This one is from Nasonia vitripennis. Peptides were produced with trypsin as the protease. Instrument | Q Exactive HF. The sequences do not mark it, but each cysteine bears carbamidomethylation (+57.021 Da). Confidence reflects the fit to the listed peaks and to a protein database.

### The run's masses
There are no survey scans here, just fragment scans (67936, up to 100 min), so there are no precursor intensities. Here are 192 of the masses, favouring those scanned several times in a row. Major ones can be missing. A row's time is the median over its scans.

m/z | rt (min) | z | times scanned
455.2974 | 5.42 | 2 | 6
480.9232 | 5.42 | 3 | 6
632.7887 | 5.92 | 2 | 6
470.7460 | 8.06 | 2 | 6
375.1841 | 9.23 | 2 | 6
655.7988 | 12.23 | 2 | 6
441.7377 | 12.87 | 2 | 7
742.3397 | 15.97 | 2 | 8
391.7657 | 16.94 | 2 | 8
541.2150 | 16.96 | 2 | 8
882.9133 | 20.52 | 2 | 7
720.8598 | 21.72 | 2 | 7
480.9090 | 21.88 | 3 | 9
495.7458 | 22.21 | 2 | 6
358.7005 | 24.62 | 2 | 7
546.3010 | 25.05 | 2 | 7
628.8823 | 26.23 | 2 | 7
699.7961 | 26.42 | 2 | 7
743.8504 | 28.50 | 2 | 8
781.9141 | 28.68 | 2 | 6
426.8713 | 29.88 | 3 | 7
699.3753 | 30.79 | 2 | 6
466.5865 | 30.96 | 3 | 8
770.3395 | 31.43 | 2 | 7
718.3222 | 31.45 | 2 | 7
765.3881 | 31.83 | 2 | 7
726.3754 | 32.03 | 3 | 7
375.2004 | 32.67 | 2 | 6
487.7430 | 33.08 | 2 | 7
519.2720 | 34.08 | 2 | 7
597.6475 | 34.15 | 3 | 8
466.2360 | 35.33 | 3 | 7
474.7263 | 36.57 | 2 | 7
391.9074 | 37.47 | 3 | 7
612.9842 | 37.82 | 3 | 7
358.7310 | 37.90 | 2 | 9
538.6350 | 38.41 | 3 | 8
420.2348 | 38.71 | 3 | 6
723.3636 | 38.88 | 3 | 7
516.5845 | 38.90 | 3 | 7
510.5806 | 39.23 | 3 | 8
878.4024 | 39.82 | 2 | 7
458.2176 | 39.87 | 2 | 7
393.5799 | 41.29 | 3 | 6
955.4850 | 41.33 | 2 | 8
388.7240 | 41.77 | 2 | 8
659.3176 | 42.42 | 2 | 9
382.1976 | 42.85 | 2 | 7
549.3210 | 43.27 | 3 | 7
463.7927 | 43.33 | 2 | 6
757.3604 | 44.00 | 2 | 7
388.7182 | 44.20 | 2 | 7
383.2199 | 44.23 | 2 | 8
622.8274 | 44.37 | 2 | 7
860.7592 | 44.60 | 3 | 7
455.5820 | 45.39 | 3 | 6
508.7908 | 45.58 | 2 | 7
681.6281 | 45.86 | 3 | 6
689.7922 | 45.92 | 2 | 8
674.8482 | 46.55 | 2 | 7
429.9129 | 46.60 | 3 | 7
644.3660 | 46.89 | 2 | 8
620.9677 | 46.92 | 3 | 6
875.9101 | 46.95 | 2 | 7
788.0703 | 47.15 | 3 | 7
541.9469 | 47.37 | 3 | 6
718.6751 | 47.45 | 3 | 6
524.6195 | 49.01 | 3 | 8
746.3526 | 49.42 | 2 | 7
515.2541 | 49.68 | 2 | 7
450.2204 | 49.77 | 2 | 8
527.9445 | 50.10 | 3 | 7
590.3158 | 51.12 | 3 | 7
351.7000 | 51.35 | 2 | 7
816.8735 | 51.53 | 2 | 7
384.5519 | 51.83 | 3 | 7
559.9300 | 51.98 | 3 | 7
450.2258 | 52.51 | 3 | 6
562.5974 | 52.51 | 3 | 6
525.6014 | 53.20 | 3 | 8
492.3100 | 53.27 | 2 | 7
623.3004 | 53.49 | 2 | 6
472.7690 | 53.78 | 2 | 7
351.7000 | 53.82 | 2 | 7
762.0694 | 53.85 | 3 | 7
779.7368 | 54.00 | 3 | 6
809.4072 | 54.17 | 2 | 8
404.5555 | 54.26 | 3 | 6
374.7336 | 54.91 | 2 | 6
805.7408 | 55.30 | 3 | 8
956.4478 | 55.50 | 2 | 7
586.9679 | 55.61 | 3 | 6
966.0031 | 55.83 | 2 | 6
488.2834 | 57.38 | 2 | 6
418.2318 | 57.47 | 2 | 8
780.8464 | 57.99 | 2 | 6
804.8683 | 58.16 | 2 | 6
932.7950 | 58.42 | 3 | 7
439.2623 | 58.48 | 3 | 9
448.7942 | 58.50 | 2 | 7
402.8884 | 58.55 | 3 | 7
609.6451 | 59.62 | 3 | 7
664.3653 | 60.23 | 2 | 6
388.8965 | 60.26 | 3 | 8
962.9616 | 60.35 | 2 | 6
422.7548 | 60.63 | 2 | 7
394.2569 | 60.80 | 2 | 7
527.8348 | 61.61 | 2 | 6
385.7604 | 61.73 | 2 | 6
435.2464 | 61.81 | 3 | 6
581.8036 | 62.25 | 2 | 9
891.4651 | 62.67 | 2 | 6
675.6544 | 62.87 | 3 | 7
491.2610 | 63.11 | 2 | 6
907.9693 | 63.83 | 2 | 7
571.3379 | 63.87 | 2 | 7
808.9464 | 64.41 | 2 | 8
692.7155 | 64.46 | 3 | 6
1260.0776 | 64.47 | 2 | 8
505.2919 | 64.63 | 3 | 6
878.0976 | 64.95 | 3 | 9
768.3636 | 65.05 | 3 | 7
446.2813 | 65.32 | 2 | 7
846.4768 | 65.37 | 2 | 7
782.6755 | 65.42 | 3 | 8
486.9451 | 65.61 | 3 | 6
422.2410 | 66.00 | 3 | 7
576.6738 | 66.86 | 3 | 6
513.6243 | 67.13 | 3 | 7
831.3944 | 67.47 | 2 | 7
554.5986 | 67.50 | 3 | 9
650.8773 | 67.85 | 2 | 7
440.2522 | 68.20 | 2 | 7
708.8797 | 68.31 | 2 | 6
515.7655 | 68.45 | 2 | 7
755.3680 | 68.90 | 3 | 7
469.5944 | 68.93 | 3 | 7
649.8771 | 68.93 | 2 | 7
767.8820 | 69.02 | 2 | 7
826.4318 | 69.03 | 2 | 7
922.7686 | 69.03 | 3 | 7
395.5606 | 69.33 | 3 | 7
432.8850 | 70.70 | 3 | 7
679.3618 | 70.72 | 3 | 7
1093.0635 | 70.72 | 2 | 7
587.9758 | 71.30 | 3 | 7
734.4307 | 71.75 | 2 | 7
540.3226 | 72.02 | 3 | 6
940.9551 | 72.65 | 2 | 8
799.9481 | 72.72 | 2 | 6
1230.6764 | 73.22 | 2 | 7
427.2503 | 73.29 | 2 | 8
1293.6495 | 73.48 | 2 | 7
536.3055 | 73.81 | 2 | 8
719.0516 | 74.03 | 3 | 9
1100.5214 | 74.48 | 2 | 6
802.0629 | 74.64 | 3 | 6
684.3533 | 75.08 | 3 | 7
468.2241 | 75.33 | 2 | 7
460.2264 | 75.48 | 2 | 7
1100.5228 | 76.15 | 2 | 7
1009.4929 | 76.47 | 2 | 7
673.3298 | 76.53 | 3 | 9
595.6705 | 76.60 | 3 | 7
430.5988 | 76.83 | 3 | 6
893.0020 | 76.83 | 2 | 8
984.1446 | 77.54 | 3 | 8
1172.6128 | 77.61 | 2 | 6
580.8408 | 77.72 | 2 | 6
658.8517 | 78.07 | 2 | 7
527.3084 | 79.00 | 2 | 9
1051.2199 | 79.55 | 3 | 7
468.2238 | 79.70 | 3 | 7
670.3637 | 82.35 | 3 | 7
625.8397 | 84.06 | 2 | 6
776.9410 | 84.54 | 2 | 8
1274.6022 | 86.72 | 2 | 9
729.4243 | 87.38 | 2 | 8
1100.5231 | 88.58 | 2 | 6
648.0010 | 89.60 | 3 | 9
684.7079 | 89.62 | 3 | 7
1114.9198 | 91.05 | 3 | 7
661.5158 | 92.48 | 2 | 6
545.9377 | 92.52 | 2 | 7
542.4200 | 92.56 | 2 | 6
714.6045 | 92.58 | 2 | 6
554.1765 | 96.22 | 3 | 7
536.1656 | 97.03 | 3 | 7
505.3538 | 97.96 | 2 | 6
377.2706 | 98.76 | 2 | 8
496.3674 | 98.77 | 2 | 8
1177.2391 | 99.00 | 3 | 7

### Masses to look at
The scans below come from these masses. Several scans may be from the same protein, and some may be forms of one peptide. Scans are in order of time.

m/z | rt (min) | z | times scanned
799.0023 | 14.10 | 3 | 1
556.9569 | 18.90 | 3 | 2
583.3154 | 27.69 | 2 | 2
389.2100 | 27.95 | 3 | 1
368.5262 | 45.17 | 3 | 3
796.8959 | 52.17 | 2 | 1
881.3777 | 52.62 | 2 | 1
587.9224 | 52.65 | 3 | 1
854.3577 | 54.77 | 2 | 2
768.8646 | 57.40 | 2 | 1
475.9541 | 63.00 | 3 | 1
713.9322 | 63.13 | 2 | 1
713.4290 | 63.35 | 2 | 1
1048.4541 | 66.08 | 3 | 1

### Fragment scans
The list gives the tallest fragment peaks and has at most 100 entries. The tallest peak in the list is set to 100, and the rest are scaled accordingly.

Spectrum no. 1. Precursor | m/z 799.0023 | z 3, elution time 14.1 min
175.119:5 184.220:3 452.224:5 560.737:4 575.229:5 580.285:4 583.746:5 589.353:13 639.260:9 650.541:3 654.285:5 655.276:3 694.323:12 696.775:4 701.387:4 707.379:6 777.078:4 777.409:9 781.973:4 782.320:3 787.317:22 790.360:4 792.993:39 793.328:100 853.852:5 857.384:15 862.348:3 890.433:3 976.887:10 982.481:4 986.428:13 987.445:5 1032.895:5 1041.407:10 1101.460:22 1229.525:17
Peak identities: 175.119 is y1, 452.224 is y3, 580.285 is y4, 694.323 is y5, 857.384 is y6, 986.428 is y7, 1101.460 is y8, 1229.525 is y9, 862.348 is y13^2, 976.887 is y15^2, 1041.407 is y16^2, 583.746 is b10^2, 853.852 is y13-17^2, 1032.895 is y16-17^2, 654.285 is b6-18, 655.276 is b6-17, 575.229 is b10-17^2, 639.260 is b11-17^2, 696.775 is b12-17^2, 792.993 is parent-18^3, 793.328 is parent-17^3
Match: QGKENDENNHQDEYNQYNR - confident, 99%
Source protein: Transferrin-like domain-containing protein (A0A7M7G350)

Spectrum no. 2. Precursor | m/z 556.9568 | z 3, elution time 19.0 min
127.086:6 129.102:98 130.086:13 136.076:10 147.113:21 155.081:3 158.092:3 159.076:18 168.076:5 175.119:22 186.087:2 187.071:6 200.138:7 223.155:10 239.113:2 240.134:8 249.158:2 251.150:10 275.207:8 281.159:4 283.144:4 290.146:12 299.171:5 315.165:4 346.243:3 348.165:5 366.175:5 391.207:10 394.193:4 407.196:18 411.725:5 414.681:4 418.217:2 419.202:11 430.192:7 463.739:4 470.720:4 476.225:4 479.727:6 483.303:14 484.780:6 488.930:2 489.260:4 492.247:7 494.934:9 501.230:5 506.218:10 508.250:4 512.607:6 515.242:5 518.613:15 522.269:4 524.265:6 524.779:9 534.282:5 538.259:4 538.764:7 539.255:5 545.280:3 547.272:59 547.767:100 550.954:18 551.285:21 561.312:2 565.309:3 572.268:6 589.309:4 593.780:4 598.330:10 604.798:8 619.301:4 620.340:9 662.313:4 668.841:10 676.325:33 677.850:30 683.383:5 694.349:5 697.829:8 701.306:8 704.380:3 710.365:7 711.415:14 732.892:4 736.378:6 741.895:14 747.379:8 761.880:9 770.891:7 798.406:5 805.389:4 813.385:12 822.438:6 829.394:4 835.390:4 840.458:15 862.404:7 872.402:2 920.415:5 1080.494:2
Peak identities: -
Match: none found

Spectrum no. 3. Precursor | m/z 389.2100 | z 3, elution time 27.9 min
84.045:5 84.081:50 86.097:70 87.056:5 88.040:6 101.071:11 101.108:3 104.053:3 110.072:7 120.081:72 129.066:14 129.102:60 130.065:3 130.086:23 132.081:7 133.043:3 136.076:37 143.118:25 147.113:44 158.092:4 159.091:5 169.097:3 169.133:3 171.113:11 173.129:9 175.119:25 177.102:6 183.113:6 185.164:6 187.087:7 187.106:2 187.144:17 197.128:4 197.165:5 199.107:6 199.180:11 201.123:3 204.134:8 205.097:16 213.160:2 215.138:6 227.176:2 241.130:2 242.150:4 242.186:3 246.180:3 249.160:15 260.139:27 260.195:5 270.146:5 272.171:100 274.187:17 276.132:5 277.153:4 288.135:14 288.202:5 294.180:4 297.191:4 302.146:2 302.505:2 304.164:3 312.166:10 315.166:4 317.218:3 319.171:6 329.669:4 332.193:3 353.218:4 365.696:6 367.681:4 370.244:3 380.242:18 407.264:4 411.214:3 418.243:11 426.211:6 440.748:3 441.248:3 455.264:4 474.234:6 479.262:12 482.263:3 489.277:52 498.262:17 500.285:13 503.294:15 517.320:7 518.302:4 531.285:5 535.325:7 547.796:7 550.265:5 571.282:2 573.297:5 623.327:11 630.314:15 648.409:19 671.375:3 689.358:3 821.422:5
Peak identities: 147.113 is y1, 294.180 is y2, 482.263 is y4, 440.748 is y7^2, 498.262 is y8^2, 547.796 is y9^2, 171.113 is b2, 571.282 is b5, 129.102 is y1-18, 130.086 is y1-17, 277.153 is y2-17, 143.118 is a2, 84.045 is imm. E-18, 84.081 is imm. K-17, 86.097 is imm. L/I, 88.040 is imm. D, 101.108 is imm. K, 120.081 is imm. F
Match: AVDREISTFK - fairly confident, 90%
Source protein: Transferrin-like domain-containing protein (A0A7M7G350)

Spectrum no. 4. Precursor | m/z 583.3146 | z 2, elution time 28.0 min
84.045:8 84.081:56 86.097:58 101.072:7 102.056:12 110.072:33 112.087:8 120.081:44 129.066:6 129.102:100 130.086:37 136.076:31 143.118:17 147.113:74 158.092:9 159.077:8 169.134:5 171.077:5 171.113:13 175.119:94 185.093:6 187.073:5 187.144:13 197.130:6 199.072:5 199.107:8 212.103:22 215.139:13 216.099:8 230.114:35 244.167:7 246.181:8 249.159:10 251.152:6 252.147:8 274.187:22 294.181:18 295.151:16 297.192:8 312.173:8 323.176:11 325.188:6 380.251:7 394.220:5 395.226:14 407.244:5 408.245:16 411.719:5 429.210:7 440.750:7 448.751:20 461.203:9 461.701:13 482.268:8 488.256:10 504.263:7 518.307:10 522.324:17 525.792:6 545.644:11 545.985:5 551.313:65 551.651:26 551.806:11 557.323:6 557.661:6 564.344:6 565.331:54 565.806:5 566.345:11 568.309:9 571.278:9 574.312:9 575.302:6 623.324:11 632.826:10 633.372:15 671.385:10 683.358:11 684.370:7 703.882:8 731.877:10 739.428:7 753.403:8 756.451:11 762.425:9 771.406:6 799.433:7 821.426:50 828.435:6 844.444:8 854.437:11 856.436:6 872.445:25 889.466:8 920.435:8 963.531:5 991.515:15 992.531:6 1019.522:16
The same neutral mass as scan 3, in a different charge state and at about the same time. Shared peaks include scan 3's b2, b5, y1, y2, y4 and y7^2.
Peak identities: 147.113 is y1, 294.181 is y2, 395.226 is y3, 482.268 is y4, 440.750 is y7^2, 171.113 is b2, 571.278 is b5, 684.370 is b6, 771.406 is b7, 872.445 is b8, 1019.522 is b9, 129.102 is y1-18, 130.086 is y1-17, 753.403 is b7-18, 854.437 is b8-18, 143.118 is a2, 574.312 is parent-18^2, 84.045 is imm. E-18, 84.081 is imm. K-17, 86.097 is imm. L/I, 102.056 is imm. E, 112.087 is imm. R-17, 120.081 is imm. F
Match: AVDREISTFK - confident, 99%
Source protein: Transferrin-like domain-containing protein (A0A7M7G350)

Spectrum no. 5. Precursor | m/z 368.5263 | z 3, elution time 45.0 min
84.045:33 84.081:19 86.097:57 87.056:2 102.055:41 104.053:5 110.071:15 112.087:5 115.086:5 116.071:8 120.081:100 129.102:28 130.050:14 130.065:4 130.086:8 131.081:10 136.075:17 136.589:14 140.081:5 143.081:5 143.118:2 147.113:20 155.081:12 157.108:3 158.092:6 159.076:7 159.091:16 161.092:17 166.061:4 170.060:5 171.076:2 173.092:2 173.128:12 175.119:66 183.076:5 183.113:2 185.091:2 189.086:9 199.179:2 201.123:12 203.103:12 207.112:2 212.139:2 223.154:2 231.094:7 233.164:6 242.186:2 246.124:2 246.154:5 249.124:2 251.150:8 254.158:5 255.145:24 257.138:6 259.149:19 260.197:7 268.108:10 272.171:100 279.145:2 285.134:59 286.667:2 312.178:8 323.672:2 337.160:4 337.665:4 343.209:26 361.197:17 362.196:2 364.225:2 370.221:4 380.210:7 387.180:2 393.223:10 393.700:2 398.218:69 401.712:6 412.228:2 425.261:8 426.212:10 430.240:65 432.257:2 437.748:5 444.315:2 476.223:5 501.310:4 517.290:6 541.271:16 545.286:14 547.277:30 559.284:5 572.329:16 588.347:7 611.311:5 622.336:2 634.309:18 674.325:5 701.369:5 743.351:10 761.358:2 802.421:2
Peak identities: 175.119 is y1, 272.171 is y2, 136.589 is y2^2, 343.209 is y3, 430.240 is y4, 559.284 is y5, 285.134 is b2, 398.218 is b3, 545.286 is b4, 674.325 is b5, 337.665 is b5^2, 761.358 is b6, 157.108 is y1-18, 158.092 is y1-17, 255.145 is y2-17, 412.228 is y4-18, 207.112 is y4-17^2, 541.271 is y5-18, 401.712 is y7-17^2, 380.210 is b3-18, 743.351 is b6-18, 257.138 is a2, 370.221 is a3, 517.290 is a4, 131.081 is int. SA-28, 159.076 is int. SA, 223.154 is int. HL-28, 251.150 is int. HL, 84.045 is imm. E-18, 86.097 is imm. L/I, 102.055 is imm. E, 110.071 is imm. H, 112.087 is imm. R-17, 120.081 is imm. F
Match: FHLFESAPR - confident, 99%
Source protein: Transferrin-like domain-containing protein (A0A7M7G350)
Probable co-eluting peptide: EAVTEFLHR, charge 3, m/z 367.86; its peaks: 312.178 is y2, 425.261 is y3, 572.329 is y4, 701.369 is y5, 802.421 is y6

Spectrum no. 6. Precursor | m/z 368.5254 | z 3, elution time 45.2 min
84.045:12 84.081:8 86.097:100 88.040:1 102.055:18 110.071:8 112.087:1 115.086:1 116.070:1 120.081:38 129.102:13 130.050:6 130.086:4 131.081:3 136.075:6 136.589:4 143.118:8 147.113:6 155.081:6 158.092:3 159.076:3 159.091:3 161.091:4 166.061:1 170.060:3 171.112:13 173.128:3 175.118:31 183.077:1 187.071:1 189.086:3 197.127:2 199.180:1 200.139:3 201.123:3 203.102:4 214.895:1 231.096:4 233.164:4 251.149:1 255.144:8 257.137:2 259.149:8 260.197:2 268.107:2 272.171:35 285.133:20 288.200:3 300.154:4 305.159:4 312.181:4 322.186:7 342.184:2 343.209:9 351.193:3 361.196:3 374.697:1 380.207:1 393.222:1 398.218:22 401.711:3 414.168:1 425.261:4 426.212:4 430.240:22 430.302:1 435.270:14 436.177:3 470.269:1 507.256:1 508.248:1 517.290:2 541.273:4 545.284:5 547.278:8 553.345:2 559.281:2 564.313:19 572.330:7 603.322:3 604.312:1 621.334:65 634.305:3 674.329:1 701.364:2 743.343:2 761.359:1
The same precursor as scan 5 and at about the same time. Shared peaks include scan 5's b5, b6, y1, y2, y2^2, y3, y4 and y5.
Peak identities: 175.118 is y1, 272.171 is y2, 136.589 is y2^2, 343.209 is y3, 430.240 is y4, 559.281 is y5, 285.133 is b2, 398.218 is b3, 545.284 is b4, 674.329 is b5, 761.359 is b6, 158.092 is y1-17, 255.144 is y2-17, 541.273 is y5-18, 401.711 is y7-17^2, 380.207 is b3-18, 743.343 is b6-18, 257.137 is a2, 517.290 is a4, 131.081 is int. SA-28, 159.076 is int. SA, 251.149 is int. HL, 84.045 is imm. E-18, 86.097 is imm. L/I, 102.055 is imm. E, 110.071 is imm. H, 112.087 is imm. R-17, 120.081 is imm. F
Match: FHLFESAPR - confident, 99%
Source protein: Transferrin-like domain-containing protein (A0A7M7G350)

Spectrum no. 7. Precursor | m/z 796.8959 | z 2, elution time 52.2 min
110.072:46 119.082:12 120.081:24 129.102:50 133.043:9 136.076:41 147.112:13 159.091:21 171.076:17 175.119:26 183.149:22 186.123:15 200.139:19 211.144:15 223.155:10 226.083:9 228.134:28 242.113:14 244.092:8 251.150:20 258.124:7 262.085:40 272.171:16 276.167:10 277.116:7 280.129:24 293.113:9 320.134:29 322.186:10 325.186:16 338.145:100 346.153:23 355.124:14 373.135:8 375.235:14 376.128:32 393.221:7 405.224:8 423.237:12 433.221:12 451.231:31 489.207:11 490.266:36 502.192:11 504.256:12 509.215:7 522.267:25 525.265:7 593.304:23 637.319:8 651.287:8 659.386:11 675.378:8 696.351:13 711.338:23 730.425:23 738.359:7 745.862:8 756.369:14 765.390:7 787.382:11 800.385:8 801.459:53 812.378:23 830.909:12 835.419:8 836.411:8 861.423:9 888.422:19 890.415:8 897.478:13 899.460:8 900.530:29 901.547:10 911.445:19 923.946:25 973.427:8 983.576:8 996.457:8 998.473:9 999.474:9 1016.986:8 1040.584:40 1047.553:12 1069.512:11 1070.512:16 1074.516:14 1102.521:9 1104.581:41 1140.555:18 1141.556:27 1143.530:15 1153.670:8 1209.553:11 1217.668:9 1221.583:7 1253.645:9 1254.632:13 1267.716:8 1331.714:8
Peak identities: 175.119 is y1, 276.167 is y2, 375.235 is y3, 659.386 is y6, 730.425 is y7, 801.459 is y8, 900.530 is y9, 1047.553 is y10, 1104.581 is y11, 1217.668 is y12, 1331.714 is y13, 262.085 is b2, 376.128 is b3, 489.207 is b4, 1040.584 is y11-64, 1153.670 is y12-64, 1267.716 is y13-64, 133.043 is imm. C(cam)
Match: TCNLGM[Oxidation]VAANAVVTR - confident, 99%
Source protein: Transferrin-like domain-containing protein (A0A7M7G350)
Probable co-eluting peptide: EAHLAAYCGKPINF, charge 2, m/z 795.89; its peaks: 280.129 is y2, 338.145 is b3, 451.231 is b4, 490.266 is y4, 522.267 is b5, 593.304 is b6, 675.378 is y6, 756.369 is b7, 835.419 is y7, 998.473 is y8, 1069.512 is y9, 1140.555 is y10

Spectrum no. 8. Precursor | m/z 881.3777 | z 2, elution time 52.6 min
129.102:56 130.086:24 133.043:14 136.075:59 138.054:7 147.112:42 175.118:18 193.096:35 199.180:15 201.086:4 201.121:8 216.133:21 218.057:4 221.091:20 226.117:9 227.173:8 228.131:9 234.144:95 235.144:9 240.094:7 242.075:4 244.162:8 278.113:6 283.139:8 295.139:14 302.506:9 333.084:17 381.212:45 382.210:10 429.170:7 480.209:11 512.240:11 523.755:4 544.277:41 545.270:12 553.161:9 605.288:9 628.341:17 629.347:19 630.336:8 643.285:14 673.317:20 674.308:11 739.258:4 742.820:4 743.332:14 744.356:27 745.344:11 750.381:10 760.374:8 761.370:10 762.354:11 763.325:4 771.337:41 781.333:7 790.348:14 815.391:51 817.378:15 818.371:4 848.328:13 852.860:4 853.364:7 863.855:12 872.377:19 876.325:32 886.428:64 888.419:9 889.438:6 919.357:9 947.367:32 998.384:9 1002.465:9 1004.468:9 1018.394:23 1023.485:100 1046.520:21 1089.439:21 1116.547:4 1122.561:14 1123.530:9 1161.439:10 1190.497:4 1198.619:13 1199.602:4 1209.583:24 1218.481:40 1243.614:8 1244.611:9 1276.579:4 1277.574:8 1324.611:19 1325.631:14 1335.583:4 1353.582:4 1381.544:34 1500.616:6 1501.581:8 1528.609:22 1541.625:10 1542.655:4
Peak identities: 147.112 is y1, 234.144 is y2, 381.212 is y3, 544.277 is y4, 673.317 is y5, 744.356 is y6, 815.391 is y7, 886.428 is y8, 1023.485 is y9, 1122.561 is y10, 1209.583 is y11, 1324.611 is y12, 742.820 is y13^2, 771.337 is y14^2, 852.860 is y15^2, 221.091 is b2, 278.113 is b3, 876.325 is b8, 947.367 is b9, 1018.394 is b10, 1089.439 is b11, 1218.481 is b12, 1381.544 is b13, 1528.609 is b14, 129.102 is y1-18, 130.086 is y1-17, 216.133 is y2-18, 193.096 is a2, 848.328 is a8, 1500.616 is a14, 872.377 is parent-18^2, 201.086 is int. AE, 218.057 is int. GC, 333.084 is int. GCD, 133.043 is imm. C(cam), 136.075 is imm. Y, 853.364 is y15^2 M+1
Match: GYGCDSVHAAAEYFSK - confident, 99%
Source protein: Transferrin-like domain-containing protein (A0A7M7G350)

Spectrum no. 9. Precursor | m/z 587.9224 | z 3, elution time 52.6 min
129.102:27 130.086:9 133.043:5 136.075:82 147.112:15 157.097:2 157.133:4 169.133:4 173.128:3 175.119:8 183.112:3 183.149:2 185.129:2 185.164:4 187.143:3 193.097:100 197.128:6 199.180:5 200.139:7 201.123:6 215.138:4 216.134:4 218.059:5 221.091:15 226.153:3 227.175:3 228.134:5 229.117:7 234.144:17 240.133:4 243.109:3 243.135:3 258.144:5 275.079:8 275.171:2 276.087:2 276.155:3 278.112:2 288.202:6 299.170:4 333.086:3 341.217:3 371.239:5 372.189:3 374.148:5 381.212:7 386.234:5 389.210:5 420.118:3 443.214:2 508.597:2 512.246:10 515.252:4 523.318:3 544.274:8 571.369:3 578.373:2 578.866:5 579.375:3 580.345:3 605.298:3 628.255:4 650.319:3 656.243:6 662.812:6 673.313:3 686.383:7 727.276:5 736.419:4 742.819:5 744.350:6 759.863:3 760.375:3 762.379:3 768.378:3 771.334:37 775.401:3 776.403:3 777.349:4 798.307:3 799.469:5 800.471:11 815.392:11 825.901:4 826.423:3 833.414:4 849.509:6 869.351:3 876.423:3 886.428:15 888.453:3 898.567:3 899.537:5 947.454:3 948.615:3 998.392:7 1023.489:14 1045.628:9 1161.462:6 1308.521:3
Same neutral mass as scan 8, at another charge and at about the same time. Recurring here: scan 8's y4, y5, y6, y7, y8, y9, y13^2 and y14^2.
Peak identities: 147.112 is y1, 234.144 is y2, 381.212 is y3, 544.274 is y4, 673.313 is y5, 744.350 is y6, 815.392 is y7, 886.428 is y8, 1023.489 is y9, 512.246 is y9^2, 605.298 is y11^2, 662.812 is y12^2, 742.819 is y13^2, 771.334 is y14^2, 221.091 is b2, 278.112 is b3, 129.102 is y1-18, 130.086 is y1-17, 216.134 is y2-18, 193.097 is a2, 218.059 is int. GC, 333.086 is int. GCD, 420.118 is int. GCDS, 133.043 is imm. C(cam), 136.075 is imm. Y
Match: GYGCDSVHAAAEYFSK - confident, 99%
Source protein: Transferrin-like domain-containing protein (A0A7M7G350)
Probable co-eluting peptide: NLAVFDGPEGR, charge 2, m/z 587.80; its peaks: 175.119 is y1, 228.134 is b2, 299.170 is b3, 515.252 is y5, 777.349 is y7, 876.423 is y8, 947.454 is y9

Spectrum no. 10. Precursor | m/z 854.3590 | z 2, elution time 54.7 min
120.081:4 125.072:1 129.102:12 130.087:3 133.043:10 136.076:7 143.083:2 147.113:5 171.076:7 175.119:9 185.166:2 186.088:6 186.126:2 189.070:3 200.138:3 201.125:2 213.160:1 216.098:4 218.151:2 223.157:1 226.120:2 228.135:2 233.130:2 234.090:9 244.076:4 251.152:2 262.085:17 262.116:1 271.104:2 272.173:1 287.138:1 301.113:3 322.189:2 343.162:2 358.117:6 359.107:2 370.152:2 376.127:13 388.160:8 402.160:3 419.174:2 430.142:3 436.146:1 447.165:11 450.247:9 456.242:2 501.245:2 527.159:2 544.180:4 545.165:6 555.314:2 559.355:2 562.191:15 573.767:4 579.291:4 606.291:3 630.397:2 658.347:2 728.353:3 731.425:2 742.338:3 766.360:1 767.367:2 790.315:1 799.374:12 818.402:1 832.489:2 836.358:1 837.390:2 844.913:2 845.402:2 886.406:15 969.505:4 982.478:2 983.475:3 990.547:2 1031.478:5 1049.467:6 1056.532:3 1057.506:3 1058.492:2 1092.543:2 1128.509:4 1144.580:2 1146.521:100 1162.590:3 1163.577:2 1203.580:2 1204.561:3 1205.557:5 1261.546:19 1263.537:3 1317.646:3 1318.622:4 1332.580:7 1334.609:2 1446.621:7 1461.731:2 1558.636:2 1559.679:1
Peak identities: 175.119 is y1, 322.189 is y2, 450.247 is y4, 579.291 is y5, 799.374 is y7, 886.406 is y8, 1049.467 is y9, 1146.521 is y10, 573.767 is y10^2, 1261.546 is y11, 1332.580 is y12, 1446.621 is y13, 262.085 is b2, 376.127 is b3, 447.165 is b4, 562.191 is b5, 1128.509 is y10-18, 244.076 is b2-18, 358.117 is b3-18, 359.107 is b3-17, 430.142 is b4-17, 544.180 is b5-18, 545.165 is b5-17, 133.043 is a1, 234.090 is a2, 419.174 is a4, 186.088 is int. NA, 216.098 is int. TN, 301.113 is int. NAD, 402.160 is int. TNAD, 120.081 is imm. F, 136.076 is imm. Y
Match: CTNADPYSGYEGAFR - confident, 99%
Source protein: Transferrin-like domain-containing protein (A0A7M7G350)

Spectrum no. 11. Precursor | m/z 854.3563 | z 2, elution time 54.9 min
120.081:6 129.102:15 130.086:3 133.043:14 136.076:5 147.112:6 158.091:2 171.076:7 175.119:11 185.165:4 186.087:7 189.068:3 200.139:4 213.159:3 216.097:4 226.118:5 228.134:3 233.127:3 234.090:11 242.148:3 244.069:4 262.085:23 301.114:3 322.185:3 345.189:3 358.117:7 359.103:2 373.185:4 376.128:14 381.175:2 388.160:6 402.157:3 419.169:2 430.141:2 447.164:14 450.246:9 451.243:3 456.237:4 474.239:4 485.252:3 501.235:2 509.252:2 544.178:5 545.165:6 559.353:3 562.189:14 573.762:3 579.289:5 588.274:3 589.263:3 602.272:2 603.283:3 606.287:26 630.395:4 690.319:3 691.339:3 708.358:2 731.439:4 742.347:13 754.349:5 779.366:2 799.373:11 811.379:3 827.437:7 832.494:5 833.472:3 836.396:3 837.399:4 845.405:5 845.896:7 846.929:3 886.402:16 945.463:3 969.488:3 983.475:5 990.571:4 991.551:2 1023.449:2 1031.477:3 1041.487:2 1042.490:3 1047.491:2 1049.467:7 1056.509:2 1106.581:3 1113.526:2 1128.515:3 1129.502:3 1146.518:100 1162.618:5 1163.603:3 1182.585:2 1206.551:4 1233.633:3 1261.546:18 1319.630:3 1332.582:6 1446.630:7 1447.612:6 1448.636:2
Same precursor as scan 10 and at about the same time. The peaks in common include that scan's y7, y8, y9, y10, y10^2, y11, y12 and y13.
Peak identities: 175.119 is y1, 322.185 is y2, 450.246 is y4, 579.289 is y5, 742.347 is y6, 799.373 is y7, 886.402 is y8, 1049.467 is y9, 1146.518 is y10, 573.762 is y10^2, 1261.546 is y11, 1332.582 is y12, 1446.630 is y13, 262.085 is b2, 376.128 is b3, 447.164 is b4, 562.189 is b5, 158.091 is y1-17, 1128.515 is y10-18, 1129.502 is y10-17, 358.117 is b3-18, 359.103 is b3-17, 430.141 is b4-17, 544.178 is b5-18, 545.165 is b5-17, 133.043 is a1, 234.090 is a2, 419.169 is a4, 186.087 is int. NA, 216.097 is int. TN, 301.114 is int. NAD, 120.081 is imm. F, 136.076 is imm. Y
Match: CTNADPYSGYEGAFR - confident, 99%
Source protein: Transferrin-like domain-containing protein (A0A7M7G350)

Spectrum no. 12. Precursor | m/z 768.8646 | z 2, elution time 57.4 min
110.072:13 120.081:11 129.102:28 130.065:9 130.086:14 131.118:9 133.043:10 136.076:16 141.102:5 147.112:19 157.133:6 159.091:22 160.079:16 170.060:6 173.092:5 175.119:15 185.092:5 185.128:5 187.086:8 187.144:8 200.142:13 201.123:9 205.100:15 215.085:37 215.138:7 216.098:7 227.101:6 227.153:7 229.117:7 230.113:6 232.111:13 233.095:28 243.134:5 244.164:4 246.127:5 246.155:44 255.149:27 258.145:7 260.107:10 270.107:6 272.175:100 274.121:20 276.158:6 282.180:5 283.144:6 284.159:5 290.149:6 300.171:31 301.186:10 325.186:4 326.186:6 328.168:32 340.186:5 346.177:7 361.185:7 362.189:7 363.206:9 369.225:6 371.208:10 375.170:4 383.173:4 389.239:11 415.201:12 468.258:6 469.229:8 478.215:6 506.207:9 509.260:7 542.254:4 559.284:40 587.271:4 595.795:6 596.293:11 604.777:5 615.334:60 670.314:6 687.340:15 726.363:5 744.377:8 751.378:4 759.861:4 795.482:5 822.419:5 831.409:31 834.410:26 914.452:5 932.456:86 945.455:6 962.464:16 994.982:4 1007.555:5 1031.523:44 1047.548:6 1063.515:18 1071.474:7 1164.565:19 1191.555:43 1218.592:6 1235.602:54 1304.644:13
Peak identities: 147.112 is y1, 276.158 is y2, 389.239 is y3, 615.334 is y5, 744.377 is y6, 831.409 is y7, 932.456 is y8, 1031.523 is y9, 1191.555 is y10, 1304.644 is y11, 233.095 is b2, 346.177 is b3, 506.207 is b4, 129.102 is y1-18, 130.086 is y1-17, 258.145 is y2-18, 726.363 is y6-18, 914.452 is y8-18, 215.085 is b2-18, 328.168 is b3-18, 587.271 is b5-18, 205.100 is a2, 478.215 is a4, 759.861 is parent-18^2, 340.186 is int. PEL, 375.170 is int. TLC, 469.229 is int. EPEL, 133.043 is imm. C(cam)
Match: MTLCVTSEPELEK - confident, 99%
Source protein: Transferrin-like domain-containing protein (A0A7M7G350)
Probable co-eluting peptide: WIATTQFQPTDAR, charge 2, m/z 767.89; its peaks: 175.119 is y1, 246.155 is y2, 300.171 is b2, 361.185 is y3, 371.208 is b3, 559.284 is y5, 687.340 is y6, 834.410 is y7, 962.464 is y8, 1063.515 is y9, 1164.565 is y10, 1235.602 is y11

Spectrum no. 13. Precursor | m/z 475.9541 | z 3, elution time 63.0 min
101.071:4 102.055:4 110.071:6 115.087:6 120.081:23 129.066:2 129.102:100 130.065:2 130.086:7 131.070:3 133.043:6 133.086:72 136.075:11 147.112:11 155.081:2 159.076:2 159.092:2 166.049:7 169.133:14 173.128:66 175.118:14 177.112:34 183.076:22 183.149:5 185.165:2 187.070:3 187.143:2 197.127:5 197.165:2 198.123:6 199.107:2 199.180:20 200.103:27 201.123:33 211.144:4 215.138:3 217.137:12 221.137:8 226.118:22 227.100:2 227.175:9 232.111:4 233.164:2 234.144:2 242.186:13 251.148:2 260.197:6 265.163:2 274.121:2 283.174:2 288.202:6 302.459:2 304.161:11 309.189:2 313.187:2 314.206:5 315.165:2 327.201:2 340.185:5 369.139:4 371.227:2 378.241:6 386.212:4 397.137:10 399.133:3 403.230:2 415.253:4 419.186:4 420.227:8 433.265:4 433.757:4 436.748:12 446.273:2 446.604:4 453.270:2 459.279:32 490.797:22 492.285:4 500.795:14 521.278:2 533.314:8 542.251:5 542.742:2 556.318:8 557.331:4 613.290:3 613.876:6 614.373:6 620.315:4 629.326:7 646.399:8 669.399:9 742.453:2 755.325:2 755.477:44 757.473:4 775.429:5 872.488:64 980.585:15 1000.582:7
Peak identities: 147.112 is y1, 260.197 is y2, 420.227 is y3, 533.314 is y4, 646.399 is y5, 775.429 is y6, 872.488 is y7, 436.748 is y7^2, 1000.582 is y8, 500.795 is y8^2, 557.331 is y9^2, 613.876 is y10^2, 200.103 is b2, 313.187 is b3, 129.102 is y1-18, 130.086 is y1-17, 242.186 is y2-18, 492.285 is y8-17^2, 669.399 is y11-17^2, 183.076 is b2-17, 340.185 is int. PEL, 453.270 is int. PELL, 101.071 is imm. Q, 102.055 is imm. E, 133.043 is imm. C(cam), 614.373 is y10^2 M+1
Match: AQLLKPELLCLK - confident, 99%
Source protein: Transferrin-like domain-containing protein (A0A7M7G350)

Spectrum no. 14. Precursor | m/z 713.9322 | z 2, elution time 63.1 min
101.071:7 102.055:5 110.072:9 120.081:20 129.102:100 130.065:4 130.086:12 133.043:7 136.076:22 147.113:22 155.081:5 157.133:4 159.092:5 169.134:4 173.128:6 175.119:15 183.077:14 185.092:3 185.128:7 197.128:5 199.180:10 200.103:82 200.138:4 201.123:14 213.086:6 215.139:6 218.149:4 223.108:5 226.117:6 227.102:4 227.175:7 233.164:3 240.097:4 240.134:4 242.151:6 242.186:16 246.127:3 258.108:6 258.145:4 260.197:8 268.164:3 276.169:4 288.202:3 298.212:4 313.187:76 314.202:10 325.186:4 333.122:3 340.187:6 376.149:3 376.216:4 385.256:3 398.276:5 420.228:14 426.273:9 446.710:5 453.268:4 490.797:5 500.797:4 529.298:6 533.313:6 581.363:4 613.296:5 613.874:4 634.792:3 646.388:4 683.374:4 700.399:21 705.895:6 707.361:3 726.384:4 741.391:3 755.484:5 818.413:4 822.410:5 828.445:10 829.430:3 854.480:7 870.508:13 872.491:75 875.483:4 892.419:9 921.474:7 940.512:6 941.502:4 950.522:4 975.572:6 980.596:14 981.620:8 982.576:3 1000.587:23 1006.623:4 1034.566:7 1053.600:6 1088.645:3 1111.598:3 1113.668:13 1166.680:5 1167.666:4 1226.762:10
Peak identities: 147.113 is y1, 260.197 is y2, 420.228 is y3, 533.313 is y4, 646.388 is y5, 872.491 is y7, 1000.587 is y8, 500.797 is y8^2, 1113.668 is y9, 1226.762 is y10, 613.874 is y10^2, 200.103 is b2, 313.187 is b3, 426.273 is b4, 1006.623 is b9, 129.102 is y1-18, 130.086 is y1-17, 242.186 is y2-18, 854.480 is y7-18, 982.576 is y8-18, 183.077 is b2-17, 398.276 is a4, 340.187 is int. PEL, 453.268 is int. PELL, 726.384 is int. PELLCL, 101.071 is imm. Q, 102.055 is imm. E, 133.043 is imm. C(cam)
Match: AQLLKPELLCLK via the M+1 peak - confident, 99%
Source protein: Transferrin-like domain-containing protein (A0A7M7G350)

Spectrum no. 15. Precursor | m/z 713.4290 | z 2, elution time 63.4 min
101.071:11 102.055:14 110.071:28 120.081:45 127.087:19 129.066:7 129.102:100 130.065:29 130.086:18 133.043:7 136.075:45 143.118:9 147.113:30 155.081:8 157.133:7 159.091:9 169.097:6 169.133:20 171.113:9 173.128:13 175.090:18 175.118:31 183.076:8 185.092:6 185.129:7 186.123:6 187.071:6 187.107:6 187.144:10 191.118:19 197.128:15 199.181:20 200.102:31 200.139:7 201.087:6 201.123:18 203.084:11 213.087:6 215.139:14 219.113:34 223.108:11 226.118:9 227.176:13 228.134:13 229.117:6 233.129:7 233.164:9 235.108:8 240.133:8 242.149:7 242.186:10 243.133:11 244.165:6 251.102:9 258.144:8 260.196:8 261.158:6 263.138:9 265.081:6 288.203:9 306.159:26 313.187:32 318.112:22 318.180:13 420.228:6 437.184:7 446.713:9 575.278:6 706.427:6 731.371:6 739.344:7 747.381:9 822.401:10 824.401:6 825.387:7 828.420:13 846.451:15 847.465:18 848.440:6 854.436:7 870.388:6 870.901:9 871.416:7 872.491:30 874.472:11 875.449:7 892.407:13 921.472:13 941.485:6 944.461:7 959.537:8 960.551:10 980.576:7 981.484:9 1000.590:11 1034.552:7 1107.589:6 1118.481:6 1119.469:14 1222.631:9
Same neutral mass as scan 13, in a different charge state and at about the same time. Recurring here: that scan's b2, b3, y1, y2, y3, y7 and y8.
Peak identities: 147.113 is y1, 260.196 is y2, 420.228 is y3, 872.491 is y7, 1000.590 is y8, 200.102 is b2, 313.187 is b3, 129.102 is y1-18, 130.086 is y1-17, 242.186 is y2-18, 183.076 is b2-17, 101.071 is imm. Q, 102.055 is imm. E, 133.043 is imm. C(cam)
Match: AQLLKPELLCLK - fairly confident, 90%
Source protein: Transferrin-like domain-containing protein (A0A7M7G350)

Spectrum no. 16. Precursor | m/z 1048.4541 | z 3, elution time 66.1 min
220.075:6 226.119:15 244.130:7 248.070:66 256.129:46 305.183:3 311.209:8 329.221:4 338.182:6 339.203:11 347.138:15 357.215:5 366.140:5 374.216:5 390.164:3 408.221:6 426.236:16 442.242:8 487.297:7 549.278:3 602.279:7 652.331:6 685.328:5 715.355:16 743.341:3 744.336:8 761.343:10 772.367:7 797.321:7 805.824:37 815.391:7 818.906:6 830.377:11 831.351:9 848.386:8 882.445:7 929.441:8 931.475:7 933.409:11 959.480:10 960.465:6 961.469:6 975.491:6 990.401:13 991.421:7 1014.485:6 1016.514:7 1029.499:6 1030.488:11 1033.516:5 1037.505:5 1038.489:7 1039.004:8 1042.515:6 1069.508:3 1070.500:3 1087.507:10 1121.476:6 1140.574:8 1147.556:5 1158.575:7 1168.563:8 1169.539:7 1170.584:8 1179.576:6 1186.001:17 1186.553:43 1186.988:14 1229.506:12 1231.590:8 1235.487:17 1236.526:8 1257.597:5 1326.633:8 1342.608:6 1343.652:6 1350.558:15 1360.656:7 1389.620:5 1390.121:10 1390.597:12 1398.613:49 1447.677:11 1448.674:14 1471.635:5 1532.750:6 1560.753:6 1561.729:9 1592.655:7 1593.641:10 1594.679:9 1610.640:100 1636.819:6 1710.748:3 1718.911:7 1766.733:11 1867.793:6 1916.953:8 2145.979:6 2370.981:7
Peak identities: 305.183 is y3, 442.242 is y4, 602.279 is y5, 715.355 is y6, 830.377 is y7, 990.401 is y8, 1121.476 is y9, 1235.487 is y10, 1610.640 is y13, 805.824 is y13^2, 1766.733 is y15, 1867.793 is y16, 991.421 is y17^2, 2370.981 is y20, 1186.001 is y20^2, 1229.506 is y21^2, 1398.613 is y25^2, 248.070 is b2, 347.138 is b3, 685.328 is b7, 772.367 is b8, 1592.655 is y13-18, 1593.641 is y13-17, 797.321 is y13-17^2, 1389.620 is y25-18^2, 1390.121 is y25-17^2, 220.075 is a2, 226.119 is int. PGA, 339.203 is int. PGAL, 390.164 is int. PEY, 426.236 is int. PGALS
Match: SCVPGALSPEYNTGVPYDNMCDLCHGTK via the M+1 peak - confident, 99%
Source protein: Transferrin-like domain-containing protein (A0A7M7G350)

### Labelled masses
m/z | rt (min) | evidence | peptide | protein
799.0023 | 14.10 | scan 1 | QGKENDENNHQDEYNQYNR | Transferrin-like domain-containing protein (A0A7M7G350)
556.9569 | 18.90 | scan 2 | unassigned | -
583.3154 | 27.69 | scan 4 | AVDREISTFK | Transferrin-like domain-containing protein (A0A7M7G350)
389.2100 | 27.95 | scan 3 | AVDREISTFK | Transferrin-like domain-containing protein (A0A7M7G350)
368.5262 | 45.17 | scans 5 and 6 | FHLFESAPR | Transferrin-like domain-containing protein (A0A7M7G350)
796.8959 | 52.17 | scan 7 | TCNLGM[Oxidation]VAANAVVTR | Transferrin-like domain-containing protein (A0A7M7G350)
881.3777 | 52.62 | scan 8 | GYGCDSVHAAAEYFSK | Transferrin-like domain-containing protein (A0A7M7G350)
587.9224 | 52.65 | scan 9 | GYGCDSVHAAAEYFSK | Transferrin-like domain-containing protein (A0A7M7G350)
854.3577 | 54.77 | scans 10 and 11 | CTNADPYSGYEGAFR | Transferrin-like domain-containing protein (A0A7M7G350)
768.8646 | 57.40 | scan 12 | MTLCVTSEPELEK | Transferrin-like domain-containing protein (A0A7M7G350)
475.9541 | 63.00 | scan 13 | AQLLKPELLCLK | Transferrin-like domain-containing protein (A0A7M7G350)
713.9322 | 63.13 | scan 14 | AQLLKPELLCLK via the M+1 peak | Transferrin-like domain-containing protein (A0A7M7G350)
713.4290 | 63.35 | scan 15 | AQLLKPELLCLK | Transferrin-like domain-containing protein (A0A7M7G350)
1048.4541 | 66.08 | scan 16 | SCVPGALSPEYNTGVPYDNMCDLCHGTK via the M+1 peak | Transferrin-like domain-containing protein (A0A7M7G350)

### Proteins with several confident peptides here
- Scans 1, 3, 4, 5, 6, 7, 8, 9, 10, 11, 12, 13, 14, 15 and 16: 9 peptides of Transferrin-like domain-containing protein (A0A7M7G350). These scans cover residues 51-60, 221-235, 345-363, 403-411, 459-471, 481-492, 591-634 and 709-723 of its 832 residues.